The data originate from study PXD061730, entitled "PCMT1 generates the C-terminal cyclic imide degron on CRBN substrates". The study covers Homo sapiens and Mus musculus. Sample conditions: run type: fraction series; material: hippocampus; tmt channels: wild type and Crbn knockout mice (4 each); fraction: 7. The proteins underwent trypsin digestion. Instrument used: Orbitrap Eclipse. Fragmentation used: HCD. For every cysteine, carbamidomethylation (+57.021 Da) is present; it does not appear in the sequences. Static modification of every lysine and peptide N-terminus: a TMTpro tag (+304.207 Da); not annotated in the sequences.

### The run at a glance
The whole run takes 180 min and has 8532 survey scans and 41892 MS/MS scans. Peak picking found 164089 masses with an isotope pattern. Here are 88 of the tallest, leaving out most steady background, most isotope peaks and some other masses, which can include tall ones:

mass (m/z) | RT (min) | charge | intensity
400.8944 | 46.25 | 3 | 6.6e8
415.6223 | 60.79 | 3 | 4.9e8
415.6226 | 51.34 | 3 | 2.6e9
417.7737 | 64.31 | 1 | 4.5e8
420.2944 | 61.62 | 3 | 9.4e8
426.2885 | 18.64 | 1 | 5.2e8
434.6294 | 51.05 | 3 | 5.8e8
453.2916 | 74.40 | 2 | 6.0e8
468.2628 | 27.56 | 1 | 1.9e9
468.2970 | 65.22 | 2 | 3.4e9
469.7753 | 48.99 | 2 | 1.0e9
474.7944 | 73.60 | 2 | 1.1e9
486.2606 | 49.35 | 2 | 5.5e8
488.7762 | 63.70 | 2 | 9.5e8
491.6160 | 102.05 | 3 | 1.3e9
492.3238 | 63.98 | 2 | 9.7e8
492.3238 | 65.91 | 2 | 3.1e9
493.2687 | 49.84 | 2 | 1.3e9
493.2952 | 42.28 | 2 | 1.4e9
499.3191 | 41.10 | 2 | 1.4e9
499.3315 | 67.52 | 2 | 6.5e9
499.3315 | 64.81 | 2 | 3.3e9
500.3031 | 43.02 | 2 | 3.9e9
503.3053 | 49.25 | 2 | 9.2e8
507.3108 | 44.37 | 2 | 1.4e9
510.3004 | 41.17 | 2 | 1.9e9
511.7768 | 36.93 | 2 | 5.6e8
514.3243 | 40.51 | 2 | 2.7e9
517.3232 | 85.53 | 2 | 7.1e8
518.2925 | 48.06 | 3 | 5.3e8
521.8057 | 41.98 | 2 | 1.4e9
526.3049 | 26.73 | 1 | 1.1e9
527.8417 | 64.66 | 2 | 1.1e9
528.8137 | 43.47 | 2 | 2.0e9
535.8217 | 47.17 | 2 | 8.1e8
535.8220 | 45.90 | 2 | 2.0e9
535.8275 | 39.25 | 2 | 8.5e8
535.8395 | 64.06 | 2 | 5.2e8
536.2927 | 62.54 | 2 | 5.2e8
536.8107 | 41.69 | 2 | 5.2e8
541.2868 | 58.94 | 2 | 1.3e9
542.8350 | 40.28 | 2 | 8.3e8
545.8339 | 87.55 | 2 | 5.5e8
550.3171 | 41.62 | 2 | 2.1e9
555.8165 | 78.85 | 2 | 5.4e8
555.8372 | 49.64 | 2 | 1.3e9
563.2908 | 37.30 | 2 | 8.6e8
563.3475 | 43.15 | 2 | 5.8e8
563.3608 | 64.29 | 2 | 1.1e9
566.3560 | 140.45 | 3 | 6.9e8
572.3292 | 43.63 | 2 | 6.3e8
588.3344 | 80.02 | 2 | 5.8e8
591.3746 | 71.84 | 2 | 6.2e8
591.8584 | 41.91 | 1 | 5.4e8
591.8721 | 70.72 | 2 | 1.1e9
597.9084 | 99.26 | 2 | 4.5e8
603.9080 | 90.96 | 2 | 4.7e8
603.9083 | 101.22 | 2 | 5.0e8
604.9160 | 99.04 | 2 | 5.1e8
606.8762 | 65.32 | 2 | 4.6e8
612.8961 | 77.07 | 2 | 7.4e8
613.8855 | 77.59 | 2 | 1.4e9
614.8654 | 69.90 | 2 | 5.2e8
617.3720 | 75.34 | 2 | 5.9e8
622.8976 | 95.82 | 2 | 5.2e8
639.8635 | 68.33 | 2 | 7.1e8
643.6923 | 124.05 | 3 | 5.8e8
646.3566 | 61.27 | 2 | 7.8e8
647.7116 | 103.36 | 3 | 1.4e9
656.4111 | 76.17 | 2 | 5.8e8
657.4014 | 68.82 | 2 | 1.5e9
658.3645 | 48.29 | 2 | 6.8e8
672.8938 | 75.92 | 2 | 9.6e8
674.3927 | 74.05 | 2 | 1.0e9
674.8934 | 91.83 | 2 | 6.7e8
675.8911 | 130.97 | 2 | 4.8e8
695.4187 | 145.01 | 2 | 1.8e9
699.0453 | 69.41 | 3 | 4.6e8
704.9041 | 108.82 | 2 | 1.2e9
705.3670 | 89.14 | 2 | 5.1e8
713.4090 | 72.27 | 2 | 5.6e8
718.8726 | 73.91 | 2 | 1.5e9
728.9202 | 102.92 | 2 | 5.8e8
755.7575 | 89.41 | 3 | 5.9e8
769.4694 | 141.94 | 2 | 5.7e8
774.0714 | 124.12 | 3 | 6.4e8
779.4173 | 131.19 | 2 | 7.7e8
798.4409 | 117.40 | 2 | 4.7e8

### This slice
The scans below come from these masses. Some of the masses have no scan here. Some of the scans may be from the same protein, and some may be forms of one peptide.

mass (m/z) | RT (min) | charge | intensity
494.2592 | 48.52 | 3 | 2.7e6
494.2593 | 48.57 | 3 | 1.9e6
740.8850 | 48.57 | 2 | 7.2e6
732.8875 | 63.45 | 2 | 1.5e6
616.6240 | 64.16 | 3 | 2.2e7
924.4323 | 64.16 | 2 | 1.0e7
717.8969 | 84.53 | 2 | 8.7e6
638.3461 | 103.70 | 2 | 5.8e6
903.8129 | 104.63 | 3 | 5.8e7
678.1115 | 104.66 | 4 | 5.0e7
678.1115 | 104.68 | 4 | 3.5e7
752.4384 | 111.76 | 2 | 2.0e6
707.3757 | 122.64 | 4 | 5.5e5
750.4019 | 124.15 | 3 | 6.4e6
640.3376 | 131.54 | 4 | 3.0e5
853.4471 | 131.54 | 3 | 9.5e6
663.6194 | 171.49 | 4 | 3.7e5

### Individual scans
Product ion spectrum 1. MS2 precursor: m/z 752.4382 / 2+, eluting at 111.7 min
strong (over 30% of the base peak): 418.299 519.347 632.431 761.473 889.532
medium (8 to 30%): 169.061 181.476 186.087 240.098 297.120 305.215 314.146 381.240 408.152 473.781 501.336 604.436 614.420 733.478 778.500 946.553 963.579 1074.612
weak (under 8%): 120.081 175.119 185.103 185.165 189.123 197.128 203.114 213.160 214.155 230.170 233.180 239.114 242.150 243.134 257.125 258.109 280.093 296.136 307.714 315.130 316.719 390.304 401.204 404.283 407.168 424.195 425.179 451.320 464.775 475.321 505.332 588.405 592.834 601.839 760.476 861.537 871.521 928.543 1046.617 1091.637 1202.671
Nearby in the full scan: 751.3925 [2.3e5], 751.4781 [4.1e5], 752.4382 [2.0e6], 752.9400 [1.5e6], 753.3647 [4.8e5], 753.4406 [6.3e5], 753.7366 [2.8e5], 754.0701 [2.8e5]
Candidates, best first:
  LTLEQGQQLVA | high
Fragment annotation: [(761.473, "b4+"), (632.431, "b3+"), (519.347, "b2+"), (889.532, "b5+"), (418.299, "b1+"), (946.553, "b6+"), (297.120, "int(EQG-H2O)"), (186.087, "int(QG)"), (1074.612, "b7+"), (240.098, "int(EQ-H2O)"), (614.420, "b3-H2O+"), (501.336, "b2-H2O+"), (314.146, "int(QGQ)"), (733.478, "a4+"), (305.215, "cleaved tag"), (604.436, "a3+"), (390.304, "a1+"), (185.165, "int(LV-CO)"), (214.155, "int(QL-CO)"), (861.537, "a5+"), (1046.617, "a7+"), (258.109, "int(EQ)"), (257.125, "int(QQ)"), (242.150, "int(QL)"), (1202.671, "b8+"), (243.134, "int(LE)"), (928.543, "b6-H2O+"), (871.521, "b5-H2O+"), (189.123, "y2+"), (315.130, "int(EQG)"), (213.160, "int(LV)")]

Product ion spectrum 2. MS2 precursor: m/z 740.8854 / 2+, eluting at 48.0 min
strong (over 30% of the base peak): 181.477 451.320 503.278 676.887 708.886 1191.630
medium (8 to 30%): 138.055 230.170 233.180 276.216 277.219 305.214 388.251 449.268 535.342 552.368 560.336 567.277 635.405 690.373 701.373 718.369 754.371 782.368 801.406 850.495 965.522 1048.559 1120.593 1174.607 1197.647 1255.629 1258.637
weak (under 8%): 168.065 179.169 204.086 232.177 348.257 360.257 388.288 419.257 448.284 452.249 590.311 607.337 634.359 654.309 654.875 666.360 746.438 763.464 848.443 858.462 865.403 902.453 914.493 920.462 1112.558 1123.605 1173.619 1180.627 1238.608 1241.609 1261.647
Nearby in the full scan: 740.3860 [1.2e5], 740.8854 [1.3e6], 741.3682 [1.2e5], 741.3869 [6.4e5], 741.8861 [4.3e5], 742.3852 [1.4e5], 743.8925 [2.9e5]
Candidates, best first:
  M(+15.99)DSQM(+15.99)TK | fairly high
Fragment annotation: [(451.320, "y1+"), (708.886, "parent-CH4SO++"), (503.278, "b2-CH4SO+"), (552.368, "y2+"), (635.405, "y3-CH4SO+"), (850.495, "y5-CH4SO+"), (718.369, "b4-CH4SO+"), (305.214, "cleaved tag"), (535.342, "y2-NH3+"), (965.522, "y6-CH4SO+"), (754.371, "a4+"), (567.277, "b2+"), (782.368, "b4+"), (865.403, "b5-CH4SO+"), (914.493, "y5+"), (590.311, "b3-CH4SO+"), (452.249, "b1+"), (763.464, "y4-CH4SO+"), (654.309, "b3+")]

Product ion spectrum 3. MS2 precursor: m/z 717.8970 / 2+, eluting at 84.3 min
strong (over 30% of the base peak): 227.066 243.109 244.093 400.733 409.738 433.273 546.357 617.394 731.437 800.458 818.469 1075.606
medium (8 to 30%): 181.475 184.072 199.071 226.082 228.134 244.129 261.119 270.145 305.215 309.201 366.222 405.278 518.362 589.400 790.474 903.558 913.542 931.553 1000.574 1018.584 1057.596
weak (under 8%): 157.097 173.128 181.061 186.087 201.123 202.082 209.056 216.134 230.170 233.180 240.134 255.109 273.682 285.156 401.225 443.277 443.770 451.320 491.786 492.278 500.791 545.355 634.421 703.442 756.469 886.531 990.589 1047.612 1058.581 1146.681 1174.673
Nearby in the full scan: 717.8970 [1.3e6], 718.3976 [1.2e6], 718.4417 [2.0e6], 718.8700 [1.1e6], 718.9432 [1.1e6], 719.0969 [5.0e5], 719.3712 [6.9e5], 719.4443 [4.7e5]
Candidates, best first:
  QLANSLSGVQN | high
Fragment annotation: [(433.273, "b1+"), (617.394, "b3+"), (546.357, "b2+"), (243.109, "y2-H2O+"), (818.469, "b5+"), (731.437, "b4+"), (800.458, "b5-H2O+"), (244.093, "y2-NH3+"), (1075.606, "b8+"), (261.119, "y2+"), (931.553, "b6+"), (1018.584, "b7+"), (1057.596, "b8-H2O+"), (790.474, "a5+"), (405.278, "a1+"), (913.542, "b6-H2O+"), (518.362, "a2+"), (903.558, "a6+"), (305.215, "cleaved tag"), (228.134, "int(VQ)"), (244.129, "int(SGV)"), (184.072, "int(NS-H2O)"), (1000.574, "b7-H2O+"), (589.400, "a3+"), (703.442, "a4+"), (202.082, "int(NS)"), (157.097, "int(GV)"), (1146.681, "a9+"), (173.128, "int(SL-CO)"), (1058.581, "b8-NH3+"), (285.156, "int(GVQ)"), (186.087, "int(AN)"), (201.123, "int(SL)"), (990.589, "a7+"), (1174.673, "b9+"), (1047.612, "a8+")]

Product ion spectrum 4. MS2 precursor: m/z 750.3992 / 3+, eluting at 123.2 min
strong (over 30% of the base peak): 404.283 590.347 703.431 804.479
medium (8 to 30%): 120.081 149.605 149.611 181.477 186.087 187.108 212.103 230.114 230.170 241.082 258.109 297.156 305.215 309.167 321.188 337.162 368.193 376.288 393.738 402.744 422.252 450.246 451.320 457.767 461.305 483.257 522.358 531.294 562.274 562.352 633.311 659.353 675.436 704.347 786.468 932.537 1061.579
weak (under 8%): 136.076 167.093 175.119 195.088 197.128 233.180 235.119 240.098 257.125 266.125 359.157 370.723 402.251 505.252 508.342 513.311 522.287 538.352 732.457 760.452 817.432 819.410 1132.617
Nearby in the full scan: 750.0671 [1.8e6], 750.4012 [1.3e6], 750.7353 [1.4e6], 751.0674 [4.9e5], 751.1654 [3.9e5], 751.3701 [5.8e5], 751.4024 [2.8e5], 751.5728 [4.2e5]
Candidates, best first:
  VGELTQEANALAAGHPAQAP | high
Fragment annotation: [(590.347, "b3+"), (703.431, "b4+"), (804.479, "b5+"), (404.283, "b1+"), (297.156, "y3-H2O+"), (786.468, "b5-H2O+"), (368.193, "y4-H2O+"), (230.114, "int(TQ)"), (258.109, "int(QE)"), (932.537, "b6+"), (461.305, "b2+"), (483.257, "y5+"), (305.215, "cleaved tag"), (1061.579, "b7+"), (186.087, "int(AN)"), (337.162, "int(AAGH)"), (562.352, "a3+"), (675.436, "a4+"), (187.108, "y2+"), (212.103, "int(TQ-H2O)"), (376.288, "a1+"), (819.410, "y9+"), (266.125, "int(AGH)"), (1132.617, "b8+"), (359.157, "int(TQE)"), (235.119, "int(HP)"), (240.098, "int(QE-H2O)"), (167.093, "int(GH-CO)"), (257.125, "int(ANA)"), (195.088, "int(GH)")]

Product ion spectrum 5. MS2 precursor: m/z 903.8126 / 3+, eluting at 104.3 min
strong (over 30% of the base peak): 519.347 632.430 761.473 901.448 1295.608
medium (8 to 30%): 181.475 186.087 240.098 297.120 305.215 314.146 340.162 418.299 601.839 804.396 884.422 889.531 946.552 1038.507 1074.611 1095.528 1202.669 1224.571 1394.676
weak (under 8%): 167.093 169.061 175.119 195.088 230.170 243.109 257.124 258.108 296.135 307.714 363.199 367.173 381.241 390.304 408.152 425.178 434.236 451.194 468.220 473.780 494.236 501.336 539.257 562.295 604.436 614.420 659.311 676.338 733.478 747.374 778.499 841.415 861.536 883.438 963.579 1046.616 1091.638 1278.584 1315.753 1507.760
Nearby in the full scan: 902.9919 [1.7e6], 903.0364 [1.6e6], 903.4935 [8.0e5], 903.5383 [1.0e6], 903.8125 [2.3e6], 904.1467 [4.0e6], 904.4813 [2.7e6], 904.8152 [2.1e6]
Relative to scan 1, this peptide measures about 1205.55 Da heavier. Shared peaks include that scan's b1+, b2+, b3+, b4+, b5+, b6+, b7+ and b8+. Moved by the same mass: scan 1's y2+ to 1394.676 (y14+ here).
Candidates, best first:
  LTLEQGQQLVAEGHPGANQASTR | high
Fragment annotation: [(901.448, "y9+"), (761.473, "b4+"), (632.430, "b3+"), (519.347, "b2+"), (1295.608, "y13+"), (889.531, "b5+"), (1095.528, "y11+"), (418.299, "b1+"), (1394.676, "y14+"), (1074.611, "b7+"), (946.552, "b6+"), (884.422, "y9-NH3+"), (1224.571, "y12+"), (314.146, "int(QGQ)"), (804.396, "y8+"), (186.087, "int(QG)"), (240.098, "int(EQ-H2O)"), (1202.669, "b8+"), (340.162, "int(PGAN)"), (1038.507, "y10+"), (305.215, "cleaved tag"), (167.093, "int(GH-CO)"), (175.119, "y1+"), (501.336, "b2-H2O+"), (614.420, "b3-H2O+"), (390.304, "a1+"), (1507.760, "y15+"), (733.478, "a4+"), (468.220, "int(PGANQ)"), (604.436, "a3+"), (434.236, "y4+"), (539.257, "y11-H2O++"), (562.295, "y5+"), (258.108, "int(EQ)"), (676.338, "y6+"), (659.311, "y6-NH3+"), (883.438, "y9-H2O+"), (1278.584, "y13-NH3+"), (363.199, "y3+"), (195.088, "int(GH)"), (257.124, "int(QQ)"), (1315.753, "b9+"), (243.109, "int(NQ)"), (747.374, "y7+"), (1046.616, "a7+"), (861.536, "a5+")]

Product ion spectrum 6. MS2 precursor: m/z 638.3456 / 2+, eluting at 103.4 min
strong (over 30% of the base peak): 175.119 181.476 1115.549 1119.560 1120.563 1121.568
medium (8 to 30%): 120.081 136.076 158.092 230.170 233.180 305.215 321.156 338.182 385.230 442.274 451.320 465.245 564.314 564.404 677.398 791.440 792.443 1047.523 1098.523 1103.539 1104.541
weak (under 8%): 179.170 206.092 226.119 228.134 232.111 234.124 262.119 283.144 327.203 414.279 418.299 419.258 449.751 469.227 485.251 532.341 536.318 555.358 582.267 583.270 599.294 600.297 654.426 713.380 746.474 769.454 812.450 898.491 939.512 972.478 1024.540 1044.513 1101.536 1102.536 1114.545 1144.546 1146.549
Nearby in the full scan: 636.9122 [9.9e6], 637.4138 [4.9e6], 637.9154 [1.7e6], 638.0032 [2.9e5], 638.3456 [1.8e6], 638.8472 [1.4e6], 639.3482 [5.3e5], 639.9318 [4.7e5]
Candidates, best first:
  CVLNFYR | high
Fragment annotation: [(175.119, "y1+"), (564.314, "b2+"), (465.245, "b1+"), (136.076, "imm Y"), (120.081, "imm F"), (791.440, "b4+"), (305.215, "cleaved tag"), (321.156, "y2-NH3+"), (677.398, "b3+"), (158.092, "y1-NH3+"), (338.182, "y2+"), (582.267, "y4-NH3+"), (485.251, "y3+"), (536.318, "a2+"), (599.294, "y4+"), (327.203, "int(VLN)")]

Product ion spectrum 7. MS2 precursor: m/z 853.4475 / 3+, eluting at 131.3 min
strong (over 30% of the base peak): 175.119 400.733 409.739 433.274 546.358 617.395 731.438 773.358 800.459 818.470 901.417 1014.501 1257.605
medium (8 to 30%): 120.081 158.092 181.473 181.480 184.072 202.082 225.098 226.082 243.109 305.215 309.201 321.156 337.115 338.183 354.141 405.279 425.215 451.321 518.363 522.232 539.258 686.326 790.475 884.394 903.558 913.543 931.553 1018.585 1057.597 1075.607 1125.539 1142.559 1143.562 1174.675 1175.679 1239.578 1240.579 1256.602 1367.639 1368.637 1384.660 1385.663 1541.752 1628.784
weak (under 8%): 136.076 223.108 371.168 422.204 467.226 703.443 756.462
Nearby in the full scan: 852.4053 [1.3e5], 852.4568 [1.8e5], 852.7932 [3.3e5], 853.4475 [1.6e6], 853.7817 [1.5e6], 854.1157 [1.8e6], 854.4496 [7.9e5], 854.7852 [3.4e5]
Relative to scan 3, the neutral mass is about 1123.54 Da heavier. Shared peaks include scan 3's b2+, b3+, b4+, b5+, b6+, b7+, b8+ and b9+. Shifted by that mass: that scan's y2+ to 1384.660 (y11+ here).
Candidates, best first:
  QLANSLSGVQNQLQSFNSYR | high
Fragment annotation: [(433.274, "b1+"), (617.395, "b3+"), (546.358, "b2+"), (818.470, "b5+"), (731.438, "b4+"), (901.417, "y7+"), (773.358, "y6+"), (800.459, "b5-H2O+"), (1014.501, "y8+"), (1257.605, "y10+ isotope"), (175.119, "y1+"), (1385.663, "y11+ isotope"), (1256.602, "y10+"), (1075.607, "b8+"), (243.109, "int(QN)"), (931.553, "b6+"), (425.215, "y3+"), (539.258, "y4+"), (1384.660, "y11+"), (1368.637, "y11-NH3+ isotope"), (686.326, "y5+"), (338.183, "y2+"), (1018.585, "b7+"), (884.394, "y7-NH3+"), (1367.639, "y11-NH3+"), (790.475, "a5+"), (202.082, "int(NS)"), (518.363, "a2+"), (305.215, "cleaved tag"), (1057.597, "b8-H2O+"), (321.156, "y2-NH3+"), (522.232, "y4-NH3+"), (405.279, "a1+"), (1142.559, "y9+"), (1175.679, "b9+ isotope"), (1240.579, "y10-NH3+ isotope"), (1174.675, "b9+"), (913.543, "b6-H2O+"), (1125.539, "y9-NH3+"), (158.092, "y1-NH3+"), (184.072, "int(NS-H2O)"), (903.558, "a6+"), (120.081, "imm F"), (1239.578, "y10-NH3+"), (136.076, "imm Y"), (371.168, "int(QNQ)"), (703.443, "a4+")]

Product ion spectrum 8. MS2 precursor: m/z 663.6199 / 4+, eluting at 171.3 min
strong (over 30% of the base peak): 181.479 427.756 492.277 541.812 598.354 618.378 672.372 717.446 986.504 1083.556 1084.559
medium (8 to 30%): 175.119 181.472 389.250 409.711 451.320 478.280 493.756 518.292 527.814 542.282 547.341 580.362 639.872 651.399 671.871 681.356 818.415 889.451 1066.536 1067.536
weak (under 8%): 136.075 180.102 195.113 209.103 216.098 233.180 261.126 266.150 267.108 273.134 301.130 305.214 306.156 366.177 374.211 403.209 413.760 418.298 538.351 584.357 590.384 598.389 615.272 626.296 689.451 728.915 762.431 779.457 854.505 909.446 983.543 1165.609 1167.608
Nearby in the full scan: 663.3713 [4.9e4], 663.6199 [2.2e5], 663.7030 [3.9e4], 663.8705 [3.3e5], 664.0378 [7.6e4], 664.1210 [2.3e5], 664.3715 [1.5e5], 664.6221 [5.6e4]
Candidates, best first:
  LEAVHEVLM(+15.99)LLPPAHYETLR | high
Fragment annotation: [(492.277, "b6++"), (541.812, "b7++"), (1084.559, "y9+ isotope"), (1083.556, "y9+"), (717.446, "b4+"), (427.756, "b5++"), (986.504, "y8+"), (598.354, "b8++"), (672.372, "b9++ isotope"), (618.378, "b3+"), (542.282, "y9++"), (671.871, "b9++"), (681.356, "y5+"), (889.451, "y7+"), (547.341, "b2+"), (409.711, "y6++"), (818.415, "y6+"), (493.756, "y8++"), (175.119, "y1+"), (1067.536, "y9-NH3+ isotope"), (389.250, "y3+"), (518.292, "y4+"), (1066.536, "y9-NH3+"), (305.214, "cleaved tag"), (261.126, "int(LM(+15.99))"), (689.451, "a4+"), (418.298, "b1+"), (195.113, "int(PP)"), (267.108, "int(HE)"), (374.211, "int(LM(+15.99)L)"), (266.150, "int(PPA)"), (854.505, "b5+"), (301.130, "int(HY)"), (306.156, "int(PAH)"), (403.209, "int(PPAH)"), (983.543, "b6+"), (136.075, "imm Y"), (209.103, "int(AH)"), (366.177, "int(VHE)"), (590.384, "a3+"), (273.134, "int(HY-CO)")]

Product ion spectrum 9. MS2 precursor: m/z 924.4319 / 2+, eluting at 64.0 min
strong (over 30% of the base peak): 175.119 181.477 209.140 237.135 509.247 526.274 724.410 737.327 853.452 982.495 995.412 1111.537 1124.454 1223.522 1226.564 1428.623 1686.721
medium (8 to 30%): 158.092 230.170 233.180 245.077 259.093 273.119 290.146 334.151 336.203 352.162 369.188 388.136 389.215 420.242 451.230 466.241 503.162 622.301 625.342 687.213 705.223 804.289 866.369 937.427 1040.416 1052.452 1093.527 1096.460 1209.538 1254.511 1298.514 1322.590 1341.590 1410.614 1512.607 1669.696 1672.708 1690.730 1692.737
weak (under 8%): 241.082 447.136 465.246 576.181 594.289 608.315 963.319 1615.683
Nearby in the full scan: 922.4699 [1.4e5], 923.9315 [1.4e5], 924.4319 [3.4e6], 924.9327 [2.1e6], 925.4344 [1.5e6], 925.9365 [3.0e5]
Candidates, best first:
  DSDDEEEVVHVDR | high
Fragment annotation: [(175.119, "y1+"), (1111.537, "y9+"), (237.135, "int(VH)"), (1428.623, "y12+"), (1226.564, "y10+"), (1124.454, "b7+"), (724.410, "y6+"), (209.140, "int(VH-CO)"), (526.274, "y4+"), (853.452, "y7+"), (509.247, "y4-NH3+"), (737.327, "b4+"), (995.412, "b6+"), (982.495, "y8+"), (1223.522, "b8+"), (420.242, "b1+"), (336.203, "int(VVH)"), (866.369, "b5+"), (352.162, "int(HVD)"), (625.342, "y5+"), (622.301, "b3+"), (389.215, "y3+"), (1093.527, "y9-H2O+"), (1322.590, "b9+"), (290.146, "y2+"), (1096.460, "a7+"), (259.093, "int(EE)"), (1209.538, "y10-NH3+"), (1410.614, "y12-H2O+"), (503.162, "int(DEEE)"), (245.077, "int(DE)"), (273.119, "y2-NH3+"), (451.230, "int(VHVD)"), (158.092, "y1-NH3+"), (1341.590, "y11+"), (388.136, "int(EEE)"), (608.315, "y5-NH3+"), (447.136, "int(SDDE)"), (465.246, "int(EVVH)"), (241.082, "int(EE-H2O)")]

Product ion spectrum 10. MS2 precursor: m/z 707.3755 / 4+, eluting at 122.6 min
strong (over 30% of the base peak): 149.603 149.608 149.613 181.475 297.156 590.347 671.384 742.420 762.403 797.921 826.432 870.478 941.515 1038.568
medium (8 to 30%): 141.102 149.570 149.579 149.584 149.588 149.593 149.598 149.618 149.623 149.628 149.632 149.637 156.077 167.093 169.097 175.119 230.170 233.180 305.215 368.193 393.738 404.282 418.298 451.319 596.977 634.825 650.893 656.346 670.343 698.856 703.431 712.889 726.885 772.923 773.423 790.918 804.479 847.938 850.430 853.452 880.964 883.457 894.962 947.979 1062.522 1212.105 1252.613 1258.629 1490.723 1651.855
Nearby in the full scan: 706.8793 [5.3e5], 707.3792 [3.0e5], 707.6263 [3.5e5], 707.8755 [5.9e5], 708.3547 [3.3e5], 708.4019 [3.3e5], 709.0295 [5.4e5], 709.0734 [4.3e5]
Candidates, best first: no confident match

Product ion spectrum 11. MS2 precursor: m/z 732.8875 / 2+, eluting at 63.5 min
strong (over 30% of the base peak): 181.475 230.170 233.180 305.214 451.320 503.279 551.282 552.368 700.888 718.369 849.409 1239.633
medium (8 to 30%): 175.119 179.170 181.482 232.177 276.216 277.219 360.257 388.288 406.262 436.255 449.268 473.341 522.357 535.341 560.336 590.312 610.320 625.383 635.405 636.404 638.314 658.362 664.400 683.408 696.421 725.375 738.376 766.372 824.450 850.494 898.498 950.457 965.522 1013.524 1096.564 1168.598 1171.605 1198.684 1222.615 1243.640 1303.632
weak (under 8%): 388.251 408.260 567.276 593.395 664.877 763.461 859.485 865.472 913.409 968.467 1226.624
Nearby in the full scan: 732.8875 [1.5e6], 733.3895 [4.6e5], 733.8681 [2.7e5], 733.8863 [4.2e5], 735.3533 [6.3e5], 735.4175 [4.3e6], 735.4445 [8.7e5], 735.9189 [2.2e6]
Relative to scan 2, the neutral mass is about 16.00 Da lighter. Recurring here: scan 2's y1+ and y2+. Shifted by that mass: scan 2's b1+ to 436.255, b2+ to 551.282, b3+ to 638.314, b4+ to 766.372.
Candidates, best first:
  MDSQM(+15.99)TK | medium
  M(+15.99)DSQMTK | very low
Positional isomers that this scan does not fully resolve.
Fragment annotation for the leading candidate: [(451.320, "y1+"), (700.888, "parent-CH4SO++"), (305.214, "cleaved tag"), (551.282, "b2+"), (552.368, "y2+"), (849.409, "b5-CH4SO+"), (766.372, "b4+"), (436.255, "b1+"), (738.376, "a4+"), (635.405, "y3-CH4SO+"), (950.457, "b6-CH4SO+"), (850.494, "y5-CH4SO+"), (638.314, "b3+"), (535.341, "y2-NH3+"), (965.522, "y6-CH4SO+"), (610.320, "a3+"), (913.409, "b5+"), (408.260, "a1+"), (763.461, "y4-CH4SO+")]

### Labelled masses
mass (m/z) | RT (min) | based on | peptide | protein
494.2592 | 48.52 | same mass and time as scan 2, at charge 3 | M(+15.99)DSQM(+15.99)TK | Stx1b
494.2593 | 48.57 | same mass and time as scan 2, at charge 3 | M(+15.99)DSQM(+15.99)TK | Stx1b
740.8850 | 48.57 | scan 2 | M(+15.99)DSQM(+15.99)TK | Stx1b
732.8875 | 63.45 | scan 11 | MDSQM(+15.99)TK (site uncertain) | Stx1b
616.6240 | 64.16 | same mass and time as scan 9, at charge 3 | DSDDEEEVVHVDR | Stx1b
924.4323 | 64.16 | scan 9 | DSDDEEEVVHVDR | Stx1b
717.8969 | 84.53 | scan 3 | QLANSLSGVQN | Sptbn2
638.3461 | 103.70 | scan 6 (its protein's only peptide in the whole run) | CVLNFYR | Kcnd3 (rests on one peptide)
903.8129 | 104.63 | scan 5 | LTLEQGQQLVAEGHPGANQASTR | Sptbn2
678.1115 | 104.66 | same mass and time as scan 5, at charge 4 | LTLEQGQQLVAEGHPGANQASTR | Sptbn2
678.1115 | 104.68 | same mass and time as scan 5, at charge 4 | LTLEQGQQLVAEGHPGANQASTR | Sptbn2
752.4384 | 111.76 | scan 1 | LTLEQGQQLVA | Sptbn2
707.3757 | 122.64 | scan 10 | unknown | -
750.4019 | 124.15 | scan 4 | VGELTQEANALAAGHPAQAP | Sptbn2
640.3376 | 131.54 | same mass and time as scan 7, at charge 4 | QLANSLSGVQNQLQSFNSYR | Sptbn2
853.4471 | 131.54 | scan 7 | QLANSLSGVQNQLQSFNSYR | Sptbn2
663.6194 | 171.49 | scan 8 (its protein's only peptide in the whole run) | LEAVHEVLM(+15.99)LLPPAHYETLR | Chn2 (rests on one peptide)

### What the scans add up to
- Scans 1, 3, 4, 5 and 7: 5 peptides of Spectrin beta chain (Sptbn2, Q68FG2). These scans cover residues 332-351, 699-721 and 1015-1034 of its 2388 residues.
- Scans 2, 9 and 11: 2 peptides of Syntaxin-1B (Stx1b, P61264). These scans cover residues 13-25 and 182-188 of its 288 residues.